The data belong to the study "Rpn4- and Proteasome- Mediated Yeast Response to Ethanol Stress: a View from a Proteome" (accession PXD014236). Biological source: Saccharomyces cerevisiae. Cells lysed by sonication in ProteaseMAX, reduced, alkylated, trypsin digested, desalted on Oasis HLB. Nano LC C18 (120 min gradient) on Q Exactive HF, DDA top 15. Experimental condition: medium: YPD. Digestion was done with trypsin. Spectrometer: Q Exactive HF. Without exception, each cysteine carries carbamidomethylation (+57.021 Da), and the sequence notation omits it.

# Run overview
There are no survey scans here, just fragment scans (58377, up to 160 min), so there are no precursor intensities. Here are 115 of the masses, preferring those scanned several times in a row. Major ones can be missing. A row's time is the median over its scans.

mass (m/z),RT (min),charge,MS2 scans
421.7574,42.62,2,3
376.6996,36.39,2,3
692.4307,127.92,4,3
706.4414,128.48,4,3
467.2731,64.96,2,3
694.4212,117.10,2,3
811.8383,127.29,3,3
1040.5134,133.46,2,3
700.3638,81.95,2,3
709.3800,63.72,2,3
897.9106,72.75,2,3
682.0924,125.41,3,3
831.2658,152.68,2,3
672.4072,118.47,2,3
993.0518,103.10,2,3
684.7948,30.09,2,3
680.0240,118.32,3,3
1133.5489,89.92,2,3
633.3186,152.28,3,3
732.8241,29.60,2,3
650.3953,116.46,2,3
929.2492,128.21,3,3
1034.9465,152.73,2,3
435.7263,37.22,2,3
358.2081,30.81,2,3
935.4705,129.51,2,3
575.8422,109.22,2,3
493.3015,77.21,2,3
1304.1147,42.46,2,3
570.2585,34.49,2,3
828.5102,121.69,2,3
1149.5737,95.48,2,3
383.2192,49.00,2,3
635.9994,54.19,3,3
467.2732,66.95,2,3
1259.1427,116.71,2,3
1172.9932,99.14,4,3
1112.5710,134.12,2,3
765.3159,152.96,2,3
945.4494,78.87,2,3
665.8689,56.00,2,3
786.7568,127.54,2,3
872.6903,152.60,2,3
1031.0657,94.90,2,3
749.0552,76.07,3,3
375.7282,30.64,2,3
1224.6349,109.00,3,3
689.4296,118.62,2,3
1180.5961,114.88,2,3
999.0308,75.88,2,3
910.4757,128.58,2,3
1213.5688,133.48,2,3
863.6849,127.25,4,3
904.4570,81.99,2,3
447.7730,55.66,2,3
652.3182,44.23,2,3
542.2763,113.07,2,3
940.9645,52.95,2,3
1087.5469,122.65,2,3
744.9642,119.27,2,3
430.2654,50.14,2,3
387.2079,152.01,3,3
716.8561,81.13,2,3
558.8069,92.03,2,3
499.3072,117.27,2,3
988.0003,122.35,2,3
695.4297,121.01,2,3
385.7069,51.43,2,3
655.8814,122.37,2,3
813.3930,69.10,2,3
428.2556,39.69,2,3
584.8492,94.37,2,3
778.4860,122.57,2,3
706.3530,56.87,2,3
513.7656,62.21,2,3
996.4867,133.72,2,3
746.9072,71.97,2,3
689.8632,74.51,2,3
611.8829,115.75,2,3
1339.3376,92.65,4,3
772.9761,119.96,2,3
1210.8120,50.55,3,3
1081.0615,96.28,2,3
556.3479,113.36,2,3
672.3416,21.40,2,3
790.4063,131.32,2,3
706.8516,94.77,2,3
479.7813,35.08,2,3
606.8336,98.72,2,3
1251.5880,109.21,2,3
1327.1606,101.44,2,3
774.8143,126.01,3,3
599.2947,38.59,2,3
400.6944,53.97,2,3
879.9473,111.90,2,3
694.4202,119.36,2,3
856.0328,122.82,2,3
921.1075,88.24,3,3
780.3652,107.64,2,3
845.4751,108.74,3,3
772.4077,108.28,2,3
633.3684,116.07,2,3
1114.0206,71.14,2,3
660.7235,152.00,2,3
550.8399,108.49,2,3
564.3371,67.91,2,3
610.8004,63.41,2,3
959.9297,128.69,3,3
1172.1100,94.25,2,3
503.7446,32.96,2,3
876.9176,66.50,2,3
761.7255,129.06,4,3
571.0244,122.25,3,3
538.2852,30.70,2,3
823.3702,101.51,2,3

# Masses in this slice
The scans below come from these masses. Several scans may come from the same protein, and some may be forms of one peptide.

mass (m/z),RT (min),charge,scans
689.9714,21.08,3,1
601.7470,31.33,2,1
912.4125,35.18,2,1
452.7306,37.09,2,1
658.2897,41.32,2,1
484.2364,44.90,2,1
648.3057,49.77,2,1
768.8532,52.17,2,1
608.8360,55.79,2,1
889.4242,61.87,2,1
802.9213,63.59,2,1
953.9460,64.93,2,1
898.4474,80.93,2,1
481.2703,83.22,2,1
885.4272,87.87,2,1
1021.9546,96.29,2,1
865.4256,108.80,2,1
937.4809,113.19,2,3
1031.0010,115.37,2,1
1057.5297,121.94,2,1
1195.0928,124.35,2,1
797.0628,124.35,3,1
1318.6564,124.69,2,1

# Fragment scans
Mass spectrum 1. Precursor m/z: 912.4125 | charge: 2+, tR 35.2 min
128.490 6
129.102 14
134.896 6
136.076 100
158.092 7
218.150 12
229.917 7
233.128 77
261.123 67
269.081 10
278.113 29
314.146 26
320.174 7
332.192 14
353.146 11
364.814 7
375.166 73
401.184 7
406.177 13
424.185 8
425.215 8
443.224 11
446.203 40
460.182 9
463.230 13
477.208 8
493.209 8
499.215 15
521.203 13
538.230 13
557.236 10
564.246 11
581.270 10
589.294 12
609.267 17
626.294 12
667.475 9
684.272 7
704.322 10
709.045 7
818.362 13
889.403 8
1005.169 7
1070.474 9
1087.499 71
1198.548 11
Hits:
1) YPYNAQPTANDEQNAK, 99%
Fragment matches:
ion	m/z
y(1)-H2O	129.102
immonium Y	136.076
y(2)	218.150
a(2)	233.128
b(2)	261.123
YN internal	278.113
NAQ internal	314.146
y(3)	332.192
PYN internal	375.166
b(3)-H2O	406.177
b(3)	424.185
y(4)-NH3	443.224
PYNA internal	446.203
YNAQ internal	477.208
PTAND internal	499.215
b(4)-NH3	521.203
b(4)	538.230
a(5)	581.270
y(5)	589.294
b(5)	609.267
y(6)	704.322
y(7)	818.362
y(8)	889.403
y(10)-NH3	1070.474
y(10)	1087.499

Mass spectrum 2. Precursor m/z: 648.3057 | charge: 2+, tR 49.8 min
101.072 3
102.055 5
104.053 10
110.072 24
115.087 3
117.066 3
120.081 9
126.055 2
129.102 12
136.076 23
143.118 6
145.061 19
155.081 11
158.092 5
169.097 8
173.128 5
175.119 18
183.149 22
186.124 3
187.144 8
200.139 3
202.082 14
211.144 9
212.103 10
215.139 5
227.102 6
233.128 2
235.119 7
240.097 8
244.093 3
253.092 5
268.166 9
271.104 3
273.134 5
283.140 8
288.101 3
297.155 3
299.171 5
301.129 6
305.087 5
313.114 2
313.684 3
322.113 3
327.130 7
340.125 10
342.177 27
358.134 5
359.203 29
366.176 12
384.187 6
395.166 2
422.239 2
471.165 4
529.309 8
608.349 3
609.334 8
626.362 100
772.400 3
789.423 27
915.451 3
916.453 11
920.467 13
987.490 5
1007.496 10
Hits:
1) SGGSSMYPGLPSR, 99%
Fragment matches:
ion	m/z
immonium M	104.053
a(2)	117.066
immonium Y	136.076
b(2)	145.061
PG internal	155.081
y(1)-NH3	158.092
y(1)	175.119
LP-CO internal	183.149
b(3)	202.082
LP internal	211.144
PGL internal	268.166
b(4)-H2O	271.104
y(6)^2+	313.684
y(3)-NH3	342.177
b(5)-H2O	358.134
y(3)	359.203
y(5)	529.309
y(6)-H2O	608.349
y(6)-NH3	609.334
y(6)	626.362
y(7)-NH3	772.400
y(7)	789.423
y(8)	920.467
y(9)	1007.496

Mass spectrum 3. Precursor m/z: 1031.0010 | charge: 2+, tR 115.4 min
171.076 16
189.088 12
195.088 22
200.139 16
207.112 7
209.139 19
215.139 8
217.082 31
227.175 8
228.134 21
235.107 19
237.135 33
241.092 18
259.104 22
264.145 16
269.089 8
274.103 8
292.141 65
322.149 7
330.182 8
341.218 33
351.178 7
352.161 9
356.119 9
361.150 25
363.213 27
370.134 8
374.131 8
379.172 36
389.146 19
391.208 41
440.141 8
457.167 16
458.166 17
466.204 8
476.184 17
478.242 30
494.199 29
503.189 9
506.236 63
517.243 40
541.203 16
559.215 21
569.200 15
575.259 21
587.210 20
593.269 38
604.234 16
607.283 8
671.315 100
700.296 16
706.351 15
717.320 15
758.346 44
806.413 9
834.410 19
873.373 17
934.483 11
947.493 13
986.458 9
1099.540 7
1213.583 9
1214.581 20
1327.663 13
Hits:
1) TDGNSFLINLIDSPGHVDF, 99%
Fragment matches:
ion	m/z
a(2)	189.088
b(2)	217.082
GNS-H2O internal	241.092
GNS internal	259.104
b(3)	274.103
PGH internal	292.141
LIN internal	341.218
HVD internal	352.161
b(4)-H2O	370.134
DGNS internal	374.131
SPGH internal	379.172
PGHV internal	391.208
b(5)-H2O	457.167
PGHVD internal	506.236
y(4)	517.243
b(6)-H2O	604.234
y(6)	671.315
b(7)-H2O	717.320
y(7)	758.346
y(8)	873.373
y(9)	986.458
y(10)	1099.540
y(11)	1213.583

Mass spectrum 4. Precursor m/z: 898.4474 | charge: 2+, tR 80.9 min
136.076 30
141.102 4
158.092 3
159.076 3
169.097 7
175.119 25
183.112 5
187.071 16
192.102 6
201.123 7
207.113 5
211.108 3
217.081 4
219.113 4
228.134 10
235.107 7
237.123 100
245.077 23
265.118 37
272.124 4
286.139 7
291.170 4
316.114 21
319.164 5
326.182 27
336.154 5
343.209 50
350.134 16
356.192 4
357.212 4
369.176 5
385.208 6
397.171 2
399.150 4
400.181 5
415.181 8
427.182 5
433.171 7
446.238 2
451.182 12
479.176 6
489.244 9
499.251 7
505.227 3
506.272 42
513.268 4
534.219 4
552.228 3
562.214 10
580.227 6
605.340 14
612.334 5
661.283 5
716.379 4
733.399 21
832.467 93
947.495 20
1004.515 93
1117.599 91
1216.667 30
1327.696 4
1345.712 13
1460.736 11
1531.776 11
Hits:
1) TYADEVLGDVQVYPAR, 99%
Fragment matches:
ion	m/z
immonium Y	136.076
PA-CO internal	141.102
y(1)-NH3	158.092
AD-CO internal	159.076
PA internal	169.097
y(1)	175.119
AD internal	187.071
YA-CO internal	207.113
DE-CO internal	217.081
VQ internal	228.134
YA internal	235.107
a(2)	237.123
DE internal	245.077
b(2)	265.118
GDV internal	272.124
LGD internal	286.139
ADE internal	316.114
y(3)-NH3	326.182
b(3)	336.154
y(3)	343.209
YAD internal	350.134
VLGD internal	385.208
GDVQ internal	400.181
ADEV internal	415.181
b(4)-H2O	433.171
b(4)	451.182
YADE internal	479.176
y(4)-NH3	489.244
y(4)	506.272
a(5)	552.228
b(5)-H2O	562.214
b(5)	580.227
y(5)	605.340
b(6)-H2O	661.283
y(6)-NH3	716.379
y(6)	733.399
y(7)	832.467
y(8)	947.495
y(9)	1004.515
y(10)	1117.599
y(11)	1216.667
y(12)-H2O	1327.696
y(12)	1345.712
y(13)	1460.736
y(14)	1531.776

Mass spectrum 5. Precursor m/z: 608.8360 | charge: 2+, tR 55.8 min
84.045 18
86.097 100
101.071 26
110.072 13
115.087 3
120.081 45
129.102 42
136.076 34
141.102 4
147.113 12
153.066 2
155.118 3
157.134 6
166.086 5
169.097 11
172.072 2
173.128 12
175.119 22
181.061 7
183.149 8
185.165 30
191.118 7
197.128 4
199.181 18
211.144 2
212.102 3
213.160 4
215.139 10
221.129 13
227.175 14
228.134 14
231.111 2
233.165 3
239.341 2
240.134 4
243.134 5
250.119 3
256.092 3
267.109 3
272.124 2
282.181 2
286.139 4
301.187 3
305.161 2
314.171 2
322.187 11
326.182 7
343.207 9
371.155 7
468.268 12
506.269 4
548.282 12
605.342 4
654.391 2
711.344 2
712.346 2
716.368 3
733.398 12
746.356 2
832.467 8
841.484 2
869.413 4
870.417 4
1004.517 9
Against scan 4, the neutral mass is about 579.22 Da lighter. Recurring here: that scan's y(1), y(3), y(4), y(5), y(6), y(7) and y(9).
Hits:
1) VLGDVQVYPAR, 99%
Fragment matches:
ion	m/z
immonium Q-NH3	84.045
immonium L/I	86.097
immonium Q	101.071
immonium Y	136.076
y(1)	175.119
a(2)	185.165
b(2)	213.160
GDV internal	272.124
LGD internal	286.139
y(3)-NH3	326.182
y(3)	343.207
y(4)	506.269
y(5)	605.342
y(6)-NH3	716.368
y(6)	733.398
y(7)	832.467
y(9)	1004.517

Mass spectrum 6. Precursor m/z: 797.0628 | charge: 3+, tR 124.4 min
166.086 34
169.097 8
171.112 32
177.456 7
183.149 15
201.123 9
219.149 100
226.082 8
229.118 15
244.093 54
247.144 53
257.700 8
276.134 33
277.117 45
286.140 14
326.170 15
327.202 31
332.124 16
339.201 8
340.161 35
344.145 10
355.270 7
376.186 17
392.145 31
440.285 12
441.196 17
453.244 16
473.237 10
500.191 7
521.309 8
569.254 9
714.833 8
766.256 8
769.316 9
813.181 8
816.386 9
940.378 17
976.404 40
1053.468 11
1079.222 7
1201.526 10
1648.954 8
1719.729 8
Hits:
1) FVEPIDDCPAGNIIGLVGIDQF, 90%
Fragment matches:
ion	m/z
y(1)	166.086
PA internal	169.097
IG internal	171.112
VE-CO internal	201.123
a(2)	219.149
VE internal	229.118
DQ internal	244.093
b(2)	247.144
y(2)-H2O	276.134
y(2)-NH3	277.117
GID internal	286.140
VEP internal	326.170
GLVG internal	327.202
PAGN internal	340.161
IDD internal	344.145
b(3)	376.186
y(3)-NH3	392.145
PIDD internal	441.196
PAGNI internal	453.244
b(4)	473.237
b(7)	816.386
b(8)	976.404
b(11)	1201.526

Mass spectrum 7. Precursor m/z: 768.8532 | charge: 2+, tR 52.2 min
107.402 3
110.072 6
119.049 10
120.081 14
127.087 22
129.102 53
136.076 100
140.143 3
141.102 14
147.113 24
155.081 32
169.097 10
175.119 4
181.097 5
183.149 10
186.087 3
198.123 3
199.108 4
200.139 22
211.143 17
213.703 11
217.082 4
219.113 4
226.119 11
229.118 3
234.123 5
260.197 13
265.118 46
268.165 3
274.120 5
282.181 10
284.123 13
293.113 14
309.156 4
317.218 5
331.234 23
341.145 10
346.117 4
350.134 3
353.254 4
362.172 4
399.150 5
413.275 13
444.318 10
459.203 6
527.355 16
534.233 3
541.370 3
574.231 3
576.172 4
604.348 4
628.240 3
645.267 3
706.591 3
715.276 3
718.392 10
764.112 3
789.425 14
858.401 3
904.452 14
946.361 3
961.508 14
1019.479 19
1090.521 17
Hits:
1) YEGPADDANCIAIK, 99%
Fragment matches:
ion	m/z
GP-CO internal	127.087
y(1)-H2O	129.102
immonium Y	136.076
PA-CO internal	141.102
y(1)	147.113
GP internal	155.081
PA internal	169.097
AN internal	186.087
GPA internal	226.119
y(2)	260.197
a(2)	265.118
CI internal	274.120
EGP internal	284.123
b(2)	293.113
y(3)	331.234
GPAD internal	341.145
ANC internal	346.117
b(3)	350.134
PADD internal	399.150
y(4)	444.318
ANCI internal	459.203
y(5)	604.348
y(6)	718.392
y(7)	789.425
y(8)	904.452
y(9)	1019.479
y(10)	1090.521

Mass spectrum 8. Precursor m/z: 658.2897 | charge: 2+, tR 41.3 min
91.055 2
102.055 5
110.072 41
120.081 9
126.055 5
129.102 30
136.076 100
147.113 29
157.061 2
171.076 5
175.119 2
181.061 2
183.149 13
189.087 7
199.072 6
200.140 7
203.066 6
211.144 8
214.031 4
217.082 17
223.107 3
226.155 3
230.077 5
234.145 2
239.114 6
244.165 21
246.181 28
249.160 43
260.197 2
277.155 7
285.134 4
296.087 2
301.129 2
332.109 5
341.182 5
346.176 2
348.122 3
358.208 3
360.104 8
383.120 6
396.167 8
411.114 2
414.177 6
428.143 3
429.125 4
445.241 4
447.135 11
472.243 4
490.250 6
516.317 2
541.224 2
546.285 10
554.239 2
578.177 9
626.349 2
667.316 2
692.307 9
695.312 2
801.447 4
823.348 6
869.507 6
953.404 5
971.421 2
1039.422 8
Hits:
1) LYSEMSDEDVK, 99%
Fragment matches:
ion	m/z
immonium E	102.055
y(1)-H2O	129.102
immonium Y	136.076
y(1)	147.113
SE-CO internal	189.087
SE-H2O internal	199.072
SD internal	203.066
SE internal	217.082
y(2)	246.181
a(2)	249.160
b(2)	277.155
SDE internal	332.109
b(3)-H2O	346.176
SEM internal	348.122
DED internal	360.104
SDED internal	447.135
y(4)-H2O	472.243
y(4)	490.250
y(6)	692.307
y(7)	823.348
y(9)	1039.422

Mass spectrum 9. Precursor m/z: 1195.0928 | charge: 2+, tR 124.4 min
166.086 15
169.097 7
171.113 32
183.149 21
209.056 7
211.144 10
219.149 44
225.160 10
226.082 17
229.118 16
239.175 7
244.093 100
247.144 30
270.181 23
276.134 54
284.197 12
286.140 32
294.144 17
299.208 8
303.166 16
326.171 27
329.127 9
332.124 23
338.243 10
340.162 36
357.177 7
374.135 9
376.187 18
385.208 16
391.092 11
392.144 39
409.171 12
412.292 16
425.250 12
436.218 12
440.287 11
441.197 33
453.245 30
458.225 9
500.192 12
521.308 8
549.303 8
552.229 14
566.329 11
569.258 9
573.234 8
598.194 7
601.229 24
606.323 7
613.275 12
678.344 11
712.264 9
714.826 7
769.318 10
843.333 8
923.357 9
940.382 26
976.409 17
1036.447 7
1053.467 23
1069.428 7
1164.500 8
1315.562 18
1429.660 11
Same neutral mass as scan 6, at another charge and at about the same time. The peaks in common include that scan's b(2), b(3), b(8) and y(1).
Hits:
1) FVEPIDDCPAGNIIGLVGIDQF, 90%
Fragment matches:
ion	m/z
y(1)	166.086
a(2)	219.149
b(2)	247.144
y(2)-H2O	276.134
y(2)	294.144
b(3)	376.187
y(3)-NH3	392.144
y(3)	409.171
y(6)	678.344
b(8)	976.409
b(12)	1315.562

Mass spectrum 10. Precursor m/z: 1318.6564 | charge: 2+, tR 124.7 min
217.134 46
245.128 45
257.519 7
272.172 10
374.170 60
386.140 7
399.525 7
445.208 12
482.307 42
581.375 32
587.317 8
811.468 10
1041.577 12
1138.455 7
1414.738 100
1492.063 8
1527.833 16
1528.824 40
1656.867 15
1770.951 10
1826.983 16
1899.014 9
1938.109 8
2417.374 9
Hits:
1) DSYPFEAGLELPFEMVTEVPIPR, 90%
Fragment matches:
ion	m/z
PF-CO internal	217.134
PF internal	245.128
y(2)	272.172
PFE internal	374.170
PFEA internal	445.208
y(4)	482.307
y(5)	581.375
y(7)	811.468
y(9)	1041.577
y(12)	1414.738
y(13)	1527.833
y(14)	1656.867
y(16)	1826.983

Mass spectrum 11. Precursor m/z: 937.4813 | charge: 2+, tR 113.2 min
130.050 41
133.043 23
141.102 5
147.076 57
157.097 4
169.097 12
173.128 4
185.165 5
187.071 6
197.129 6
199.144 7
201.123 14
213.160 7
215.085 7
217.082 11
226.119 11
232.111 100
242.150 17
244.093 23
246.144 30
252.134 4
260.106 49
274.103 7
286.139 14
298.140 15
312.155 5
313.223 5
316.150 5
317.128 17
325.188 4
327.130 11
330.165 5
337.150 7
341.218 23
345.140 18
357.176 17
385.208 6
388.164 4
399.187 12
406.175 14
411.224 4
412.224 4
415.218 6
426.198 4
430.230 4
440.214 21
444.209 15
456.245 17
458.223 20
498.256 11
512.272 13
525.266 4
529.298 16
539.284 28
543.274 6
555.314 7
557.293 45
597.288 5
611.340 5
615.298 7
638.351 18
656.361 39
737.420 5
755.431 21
Hits:
1) VTDGALVVVDTIEGVCVQ, 99%
Fragment matches:
ion	m/z
y(1)-NH3	130.050
immonium C(cam)	133.043
y(1)	147.076
a(2)	173.128
b(2)	201.123
GAL internal	242.150
DGA internal	244.093
y(2)	246.144
TDG internal	274.103
EGV internal	286.139
b(3)-H2O	298.140
DTI-H2O internal	312.155
b(3)	316.150
GVC internal	317.128
DTI internal	330.165
GALV internal	341.218
TDGA internal	345.140
DGAL internal	357.176
y(3)-H2O	388.164
y(3)	406.175
VVDT internal	415.218
b(5)-H2O	426.198
b(5)	444.209
a(6)	529.298
b(6)-H2O	539.284
b(6)	557.293
b(7)-H2O	638.351
b(7)	656.361
b(8)-H2O	737.420
b(8)	755.431

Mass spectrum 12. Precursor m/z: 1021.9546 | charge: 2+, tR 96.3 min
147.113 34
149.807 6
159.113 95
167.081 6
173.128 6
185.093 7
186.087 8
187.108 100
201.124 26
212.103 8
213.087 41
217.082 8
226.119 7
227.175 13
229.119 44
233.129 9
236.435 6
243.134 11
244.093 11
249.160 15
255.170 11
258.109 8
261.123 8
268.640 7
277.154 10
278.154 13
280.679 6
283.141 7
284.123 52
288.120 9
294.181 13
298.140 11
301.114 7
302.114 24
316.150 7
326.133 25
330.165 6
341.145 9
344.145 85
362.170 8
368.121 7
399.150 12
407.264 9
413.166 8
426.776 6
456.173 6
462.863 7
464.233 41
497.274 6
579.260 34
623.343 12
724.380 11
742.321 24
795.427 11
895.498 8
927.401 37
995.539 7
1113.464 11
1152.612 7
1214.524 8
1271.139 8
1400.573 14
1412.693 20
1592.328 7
Hits:
1) SVLDDLGETADGQYDWMK, 99%
Fragment matches:
ion	m/z
y(1)	147.113
a(2)	159.113
b(2)	187.108
ADG internal	244.093
y(2)-NH3	261.123
y(2)	278.154
GET internal	288.120
DGQ internal	301.114
LDD internal	344.145
y(3)	464.233
y(4)	579.260
y(5)	742.321
y(7)	927.401
y(9)	1113.464
y(10)	1214.524
y(12)	1400.573

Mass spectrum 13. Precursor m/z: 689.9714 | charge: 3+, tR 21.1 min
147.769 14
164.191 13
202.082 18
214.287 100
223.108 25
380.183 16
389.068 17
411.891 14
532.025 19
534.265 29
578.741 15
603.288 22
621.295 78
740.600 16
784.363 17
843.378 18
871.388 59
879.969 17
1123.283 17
Hits:
1) SNLNHNTGNSSASYSGSQSR, 90%
Fragment matches:
ion	m/z
b(2)	202.082
y(5)	534.265
y(6)-H2O	603.288
y(6)	621.295
y(7)	784.363
y(8)	871.388

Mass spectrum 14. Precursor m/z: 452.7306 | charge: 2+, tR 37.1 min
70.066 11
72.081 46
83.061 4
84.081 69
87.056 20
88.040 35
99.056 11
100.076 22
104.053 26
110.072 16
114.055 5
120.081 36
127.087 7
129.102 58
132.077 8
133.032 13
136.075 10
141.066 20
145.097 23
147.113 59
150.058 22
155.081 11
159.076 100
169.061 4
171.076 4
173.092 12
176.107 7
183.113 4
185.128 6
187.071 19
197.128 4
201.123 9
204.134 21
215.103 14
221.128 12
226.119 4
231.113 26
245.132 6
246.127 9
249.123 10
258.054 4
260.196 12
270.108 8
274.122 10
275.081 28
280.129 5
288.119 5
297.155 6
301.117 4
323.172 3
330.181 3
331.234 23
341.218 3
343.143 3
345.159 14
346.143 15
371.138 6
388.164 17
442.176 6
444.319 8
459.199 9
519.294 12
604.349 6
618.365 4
Relative to scan 7, this peptide measures about 632.25 Da lighter. Recurring here: scan 7's y(1), y(2), y(3), y(4) and y(5).
Hits:
1) DANCIAIK, 99%
Fragment matches:
ion	m/z
immonium K-NH3	84.081
immonium N	87.056
a(1)	88.040
y(1)-H2O	129.102
y(1)	147.113
a(2)	159.076
b(2)-H2O	169.061
b(2)	187.071
y(2)	260.196
b(3)	301.117
y(3)	331.234
CIA internal	345.159
NCI internal	388.164
y(4)	444.319
ANCI internal	459.199
y(5)	604.349

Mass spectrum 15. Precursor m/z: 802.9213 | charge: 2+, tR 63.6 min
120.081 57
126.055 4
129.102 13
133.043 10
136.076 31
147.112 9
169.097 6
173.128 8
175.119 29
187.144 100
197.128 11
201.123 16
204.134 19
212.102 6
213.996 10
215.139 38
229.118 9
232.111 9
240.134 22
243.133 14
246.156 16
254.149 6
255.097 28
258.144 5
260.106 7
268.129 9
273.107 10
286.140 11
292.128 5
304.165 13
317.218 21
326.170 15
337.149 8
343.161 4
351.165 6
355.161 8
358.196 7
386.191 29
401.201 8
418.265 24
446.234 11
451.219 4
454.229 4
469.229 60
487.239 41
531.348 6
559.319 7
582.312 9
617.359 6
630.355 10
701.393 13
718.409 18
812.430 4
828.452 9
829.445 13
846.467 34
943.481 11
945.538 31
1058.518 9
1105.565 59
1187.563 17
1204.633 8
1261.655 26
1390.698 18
Hits:
1) TIEGVCVQTETVLR, 99%
Fragment matches:
ion	m/z
immonium C(cam)	133.043
TV-CO internal	173.128
y(1)	175.119
a(2)	187.144
b(2)-H2O	197.128
TV internal	201.123
b(2)	215.139
VC-CO internal	232.111
IE internal	243.133
VC internal	260.106
EGV-H2O internal	268.129
EGV internal	286.140
b(3)-H2O	326.170
b(4)	401.201
y(5)	617.359
y(6)	718.409
y(7)-H2O	828.452
y(7)-NH3	829.445
y(7)	846.467
y(8)	945.538
y(9)	1105.565
y(10)	1204.633
y(11)	1261.655
y(12)	1390.698

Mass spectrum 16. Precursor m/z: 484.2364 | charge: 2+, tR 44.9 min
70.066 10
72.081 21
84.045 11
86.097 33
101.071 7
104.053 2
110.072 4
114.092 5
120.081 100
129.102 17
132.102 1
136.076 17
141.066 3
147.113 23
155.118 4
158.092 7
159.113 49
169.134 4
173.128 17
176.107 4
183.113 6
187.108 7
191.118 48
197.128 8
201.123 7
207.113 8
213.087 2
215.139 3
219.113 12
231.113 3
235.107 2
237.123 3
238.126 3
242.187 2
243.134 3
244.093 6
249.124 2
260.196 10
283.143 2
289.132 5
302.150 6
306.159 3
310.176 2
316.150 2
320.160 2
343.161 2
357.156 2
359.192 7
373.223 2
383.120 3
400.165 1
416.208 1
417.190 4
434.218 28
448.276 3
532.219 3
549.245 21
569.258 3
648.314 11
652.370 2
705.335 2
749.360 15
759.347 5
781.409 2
Hits:
1) AFTVDQMR, 99%
Fragment matches:
ion	m/z
immonium V	72.081
immonium Q-NH3	84.045
immonium Q	101.071
immonium M	104.053
immonium F	120.081
y(1)-NH3	158.092
TV-CO internal	173.128
TV-H2O internal	183.113
a(2)	191.118
TV internal	201.123
b(2)	219.113
FT-H2O internal	231.113
DQ internal	244.093
FT internal	249.124
y(2)-NH3	289.132
b(3)-H2O	302.150
y(2)	306.159
y(5)-NH3^2+	316.150
b(3)	320.160
VDQ internal	343.161
y(3)-H2O	416.208
y(3)-NH3	417.190
y(3)	434.218
y(4)-NH3	532.219
y(4)	549.245
y(5)	648.314
y(6)	749.360

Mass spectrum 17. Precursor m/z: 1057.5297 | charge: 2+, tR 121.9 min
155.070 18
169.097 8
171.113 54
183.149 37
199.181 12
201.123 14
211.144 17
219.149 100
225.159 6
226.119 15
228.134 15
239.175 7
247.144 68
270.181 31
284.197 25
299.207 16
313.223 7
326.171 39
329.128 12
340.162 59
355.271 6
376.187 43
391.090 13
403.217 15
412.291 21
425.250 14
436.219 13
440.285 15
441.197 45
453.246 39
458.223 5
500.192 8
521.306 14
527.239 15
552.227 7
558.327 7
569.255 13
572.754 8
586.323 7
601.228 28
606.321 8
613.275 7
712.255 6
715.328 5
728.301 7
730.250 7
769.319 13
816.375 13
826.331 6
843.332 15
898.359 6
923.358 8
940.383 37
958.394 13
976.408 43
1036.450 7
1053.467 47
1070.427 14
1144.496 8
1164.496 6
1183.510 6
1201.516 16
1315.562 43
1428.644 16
Compared with scan 6, this peptide measures about 275.12 Da lighter. The peaks in common include scan 6's b(2), b(3), b(7), b(8) and b(11).
Hits:
1) FVEPIDDCPAGNIIGLVGID, 99%
Fragment matches:
ion	m/z
a(2)	219.149
PAG internal	226.119
b(2)	247.144
GLV internal	270.181
IIG internal	284.197
VEP internal	326.171
CPA internal	329.128
PAGN internal	340.162
b(3)	376.187
DDC internal	391.090
y(4)	403.217
PIDD internal	441.197
PAGNI internal	453.246
a(5)	558.327
b(5)	586.323
PIDDC internal	601.228
b(7)	816.375
b(8)-H2O	958.394
b(8)	976.408
b(10)	1144.496
b(11)-H2O	1183.510
b(11)	1201.516
b(12)	1315.562
b(13)	1428.644

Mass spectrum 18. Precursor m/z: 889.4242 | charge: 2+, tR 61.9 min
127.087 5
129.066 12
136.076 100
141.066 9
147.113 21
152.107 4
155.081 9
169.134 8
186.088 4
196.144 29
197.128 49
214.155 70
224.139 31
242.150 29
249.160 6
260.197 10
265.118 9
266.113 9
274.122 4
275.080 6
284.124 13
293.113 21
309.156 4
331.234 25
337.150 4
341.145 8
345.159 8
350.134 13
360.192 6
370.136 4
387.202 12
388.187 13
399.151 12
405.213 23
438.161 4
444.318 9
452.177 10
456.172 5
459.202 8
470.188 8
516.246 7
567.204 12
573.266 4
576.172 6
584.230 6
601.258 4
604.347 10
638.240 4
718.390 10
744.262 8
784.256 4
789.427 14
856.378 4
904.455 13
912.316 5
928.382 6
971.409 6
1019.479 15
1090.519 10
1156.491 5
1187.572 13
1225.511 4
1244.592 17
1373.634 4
Against scan 7, this peptide measures about 241.14 Da heavier. The peaks in common include scan 7's y(3), y(4), y(5), y(6), y(7), y(8), y(9) and y(10).
Hits:
1) QLYEGPADDANCIAIK, 99%
Fragment matches:
ion	m/z
GP-CO internal	127.087
immonium Y	136.076
y(1)	147.113
GP internal	155.081
AN internal	186.088
a(2)	214.155
b(2)-H2O	224.139
b(2)	242.150
y(2)	260.197
YE-CO internal	265.118
EGP-H2O internal	266.113
CI internal	274.122
NC internal	275.080
EGP internal	284.124
YE internal	293.113
y(3)	331.234
GPAD internal	341.145
CIA internal	345.159
YEG internal	350.134
b(3)-H2O	387.202
b(3)-NH3	388.187
PADD internal	399.151
b(3)	405.213
y(4)	444.318
ANCI internal	459.202
PADDA internal	470.188
b(4)-H2O	516.246
b(5)-H2O	573.266
PADDAN internal	584.230
y(5)	604.347
y(6)	718.390
y(7)	789.427
b(8)-H2O	856.378
y(8)	904.455
b(9)-H2O	971.409
y(9)	1019.479
y(10)	1090.519
b(11)-H2O	1156.491
y(11)	1187.572
y(12)	1244.592
y(13)	1373.634

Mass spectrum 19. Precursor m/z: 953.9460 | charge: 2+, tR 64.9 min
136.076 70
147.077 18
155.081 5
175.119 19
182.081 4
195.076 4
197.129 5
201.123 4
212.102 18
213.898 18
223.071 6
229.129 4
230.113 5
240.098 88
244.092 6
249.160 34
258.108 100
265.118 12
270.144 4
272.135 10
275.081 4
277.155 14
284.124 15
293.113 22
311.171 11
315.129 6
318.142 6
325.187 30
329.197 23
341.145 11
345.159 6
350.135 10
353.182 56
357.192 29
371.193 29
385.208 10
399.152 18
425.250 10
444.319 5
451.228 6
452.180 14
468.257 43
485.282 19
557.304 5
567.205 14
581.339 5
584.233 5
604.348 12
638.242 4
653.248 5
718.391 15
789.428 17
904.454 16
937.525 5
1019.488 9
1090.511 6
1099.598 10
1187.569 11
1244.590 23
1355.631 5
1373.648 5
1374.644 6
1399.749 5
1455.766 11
Compared with scan 18, this peptide measures about 129.04 Da heavier. The peaks in common include scan 18's y(6), y(7), y(8), y(9), y(10), y(11), y(12) and y(13). Shifted by that mass: that scan's b(2) to 371.193 (b(3) here).
Hits:
1) EQLYEGPADDANCIAIK, 99%
Fragment matches:
ion	m/z
immonium Y	136.076
GP internal	155.081
a(2)	230.113
b(2)-H2O	240.098
LY-CO internal	249.160
b(2)	258.108
YE-CO internal	265.118
NC internal	275.081
LY internal	277.155
EGP internal	284.124
YE internal	293.113
GPAD internal	341.145
CIA internal	345.159
YEG internal	350.135
b(3)-H2O	353.182
b(3)	371.193
PADD internal	399.152
y(4)	444.319
PADDAN internal	584.233
y(5)	604.348
y(6)	718.391
y(7)	789.428
y(8)	904.454
y(9)	1019.488
y(10)	1090.511
y(11)	1187.569
y(12)	1244.590
y(13)-H2O	1355.631
y(13)	1373.648
y(13) isotope	1374.644

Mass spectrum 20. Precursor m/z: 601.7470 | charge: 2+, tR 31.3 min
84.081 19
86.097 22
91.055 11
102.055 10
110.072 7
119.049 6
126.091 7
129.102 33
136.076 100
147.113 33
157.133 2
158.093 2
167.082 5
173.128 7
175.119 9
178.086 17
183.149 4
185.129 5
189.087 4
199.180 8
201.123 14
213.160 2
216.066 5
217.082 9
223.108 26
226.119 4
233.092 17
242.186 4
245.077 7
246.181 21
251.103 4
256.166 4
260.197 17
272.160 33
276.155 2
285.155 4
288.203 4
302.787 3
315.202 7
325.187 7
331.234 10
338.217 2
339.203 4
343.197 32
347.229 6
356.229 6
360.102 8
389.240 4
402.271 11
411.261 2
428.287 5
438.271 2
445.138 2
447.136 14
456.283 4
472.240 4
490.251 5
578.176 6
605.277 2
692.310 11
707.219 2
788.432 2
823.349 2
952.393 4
Relative to scan 8, this peptide measures about 113.09 Da lighter. The peaks in common include scan 8's y(1), y(2), y(4), y(6) and y(7).
Hits:
1) YSEMSDEDVK, 99%
Fragment matches:
ion	m/z
immonium K-NH3	84.081
immonium E	102.055
y(1)-H2O	129.102
immonium Y	136.076
y(1)	147.113
a(2)	223.108
b(2)-H2O	233.092
y(2)	246.181
b(2)	251.103
y(3)-H2O	343.197
DED internal	360.102
SDED internal	447.136
y(4)-H2O	472.240
y(4)	490.251
y(5)	605.277
y(6)	692.310
y(7)	823.349
y(8)	952.393

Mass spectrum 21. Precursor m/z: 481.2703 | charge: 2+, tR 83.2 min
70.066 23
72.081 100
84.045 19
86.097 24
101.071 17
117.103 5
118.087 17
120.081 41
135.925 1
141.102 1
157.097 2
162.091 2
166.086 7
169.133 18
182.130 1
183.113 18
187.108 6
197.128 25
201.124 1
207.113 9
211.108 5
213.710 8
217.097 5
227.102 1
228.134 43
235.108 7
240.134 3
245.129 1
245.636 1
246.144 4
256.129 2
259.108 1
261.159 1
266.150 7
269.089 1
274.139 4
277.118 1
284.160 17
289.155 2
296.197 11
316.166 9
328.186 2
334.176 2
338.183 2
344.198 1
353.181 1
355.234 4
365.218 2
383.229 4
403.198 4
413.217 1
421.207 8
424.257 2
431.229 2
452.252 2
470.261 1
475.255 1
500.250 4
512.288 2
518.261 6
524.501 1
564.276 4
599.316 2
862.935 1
Hits:
1) FSVSPVVQV, 99%
Fragment matches:
ion	m/z
immonium P	70.066
immonium V	72.081
immonium Q-NH3	84.045
immonium Q	101.071
y(1)	118.087
immonium F	120.081
PV-CO internal	169.133
SV internal	187.108
PV internal	197.128
a(2)	207.113
b(2)-H2O	217.097
y(2)-H2O	228.134
b(2)	235.108
y(2)	246.144
SVS-H2O internal	256.129
VSP-H2O internal	266.150
SVS internal	274.139
VSP internal	284.160
PVV internal	296.197
b(3)-H2O	316.166
y(3)-NH3	328.186
b(3)	334.176
VSPV internal	383.229
b(4)-H2O	403.198
b(4)	421.207
PVVQ internal	424.257
b(5)-H2O	500.250
b(5)	518.261
b(6)-H2O	599.316

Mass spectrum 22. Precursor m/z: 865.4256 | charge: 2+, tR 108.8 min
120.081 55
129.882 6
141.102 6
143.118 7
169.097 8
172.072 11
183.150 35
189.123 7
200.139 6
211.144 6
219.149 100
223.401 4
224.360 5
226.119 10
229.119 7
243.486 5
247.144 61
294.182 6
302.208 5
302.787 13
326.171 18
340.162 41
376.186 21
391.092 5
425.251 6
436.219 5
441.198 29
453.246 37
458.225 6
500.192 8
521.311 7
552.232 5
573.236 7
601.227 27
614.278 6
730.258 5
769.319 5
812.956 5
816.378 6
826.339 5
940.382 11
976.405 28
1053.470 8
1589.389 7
Relative to scan 17, this peptide measures about 384.21 Da lighter. Shared peaks include that scan's b(2), b(3), b(7) and b(8).
Hits:
1) FVEPIDDCPAGNIIGL, 90%
Fragment matches:
ion	m/z
immonium F	120.081
PA-CO internal	141.102
PA internal	169.097
GN internal	172.072
PI-CO internal	183.150
y(2)	189.123
PI internal	211.144
a(2)	219.149
PAG internal	226.119
VE internal	229.119
b(2)	247.144
y(3)	302.208
VEP internal	326.171
PAGN internal	340.162
b(3)	376.186
DDC internal	391.092
PIDD internal	441.198
PAGNI internal	453.246
PIDDC internal	601.227
b(7)	816.378
b(8)	976.405

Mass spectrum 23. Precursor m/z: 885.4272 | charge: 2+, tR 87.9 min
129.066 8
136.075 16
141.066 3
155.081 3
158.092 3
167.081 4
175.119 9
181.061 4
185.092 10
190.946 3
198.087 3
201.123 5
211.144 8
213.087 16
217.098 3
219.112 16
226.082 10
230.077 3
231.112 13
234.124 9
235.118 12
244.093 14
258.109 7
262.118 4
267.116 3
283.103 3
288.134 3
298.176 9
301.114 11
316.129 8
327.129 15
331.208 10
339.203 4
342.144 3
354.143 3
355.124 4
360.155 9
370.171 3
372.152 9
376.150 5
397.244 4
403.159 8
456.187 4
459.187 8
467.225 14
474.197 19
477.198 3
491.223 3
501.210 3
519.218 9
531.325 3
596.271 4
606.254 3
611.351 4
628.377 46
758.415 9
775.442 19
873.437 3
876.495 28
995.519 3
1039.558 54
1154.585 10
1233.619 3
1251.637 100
Hits:
1) AGENFPDYTFPSIVGR, 99%
Fragment matches:
ion	m/z
b(2)	129.066
immonium Y	136.075
y(1)-NH3	158.092
PS-H2O internal	167.081
y(1)	175.119
PS internal	185.092
SI internal	201.123
PD internal	213.087
EN-H2O internal	226.082
NF-CO internal	234.124
EN internal	244.093
b(3)	258.109
NF internal	262.118
GEN-H2O internal	283.103
PSI internal	298.176
GEN internal	301.114
y(3)	331.208
b(4)-H2O	354.143
b(4)-NH3	355.124
FPD internal	360.155
b(4)	372.152
PDY internal	376.150
PSIV internal	397.244
NFPD internal	474.197
PDYT internal	477.198
a(5)	491.223
b(5)-H2O	501.210
b(5)	519.218
y(5)	531.325
y(6)-NH3	611.351
y(6)	628.377
y(7)-NH3	758.415
y(7)	775.442
y(8)	876.495
y(9)	1039.558
y(10)	1154.585
y(11)-H2O	1233.619
y(11)	1251.637

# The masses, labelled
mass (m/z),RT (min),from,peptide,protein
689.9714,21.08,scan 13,SNLNHNTGNSSASYSGSQSR,YCK2
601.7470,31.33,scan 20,YSEMSDEDVK,EFT1
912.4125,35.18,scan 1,YPYNAQPTANDEQNAK,YCK2
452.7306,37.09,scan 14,DANCIAIK,EFT1
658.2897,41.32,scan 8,LYSEMSDEDVK,EFT1
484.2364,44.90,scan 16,AFTVDQMR,EFT1
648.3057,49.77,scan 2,SGGSSMYPGLPSR,ARP2
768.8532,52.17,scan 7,YEGPADDANCIAIK,EFT1
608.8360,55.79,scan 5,VLGDVQVYPAR,EFT1
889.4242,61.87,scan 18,QLYEGPADDANCIAIK,EFT1
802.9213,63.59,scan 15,TIEGVCVQTETVLR,EFT1
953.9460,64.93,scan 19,EQLYEGPADDANCIAIK,EFT1
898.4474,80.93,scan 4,TYADEVLGDVQVYPAR,EFT1
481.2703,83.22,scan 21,FSVSPVVQV,EFT1
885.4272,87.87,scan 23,AGENFPDYTFPSIVGR,ARP2
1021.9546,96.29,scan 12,SVLDDLGETADGQYDWMK,YCK2 (or a close relative)
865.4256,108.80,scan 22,FVEPIDDCPAGNIIGL,EFT1
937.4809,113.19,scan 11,VTDGALVVVDTIEGVCVQ,EFT1
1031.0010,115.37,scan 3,TDGNSFLINLIDSPGHVDF,EFT1
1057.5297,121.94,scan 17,FVEPIDDCPAGNIIGLVGID,EFT1
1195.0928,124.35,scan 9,FVEPIDDCPAGNIIGLVGIDQF,EFT1
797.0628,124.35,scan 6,FVEPIDDCPAGNIIGLVGIDQF,EFT1
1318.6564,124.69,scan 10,DSYPFEAGLELPFEMVTEVPIPR,PTI1

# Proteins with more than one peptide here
- Scans 1, 12 and 13: 3 peptides of Casein kinase I homolog 2 (YCK2, P23292). These scans cover residues 47-66, 344-361 and 509-524 of its 546 residues. 1 of the peptides could also come from a close relative.
- Scans 2 and 23: 2 peptides of Actin-related protein 2 (ARP2, P32381). These scans cover residues 21-36 and 303-315 of its 391 residues.
- Scans 3, 4, 5, 6, 7, 8, 9, 11, 14, 15, 16, 17, 18, 19, 20, 21 and 22: 16 peptides of Elongation factor 2 (EFT1, P32324). These scans cover residues 3-10, 77-87, 93-111, 121-144, 191-206, 354-370, 441-462 and 483-491 of its 842 residues.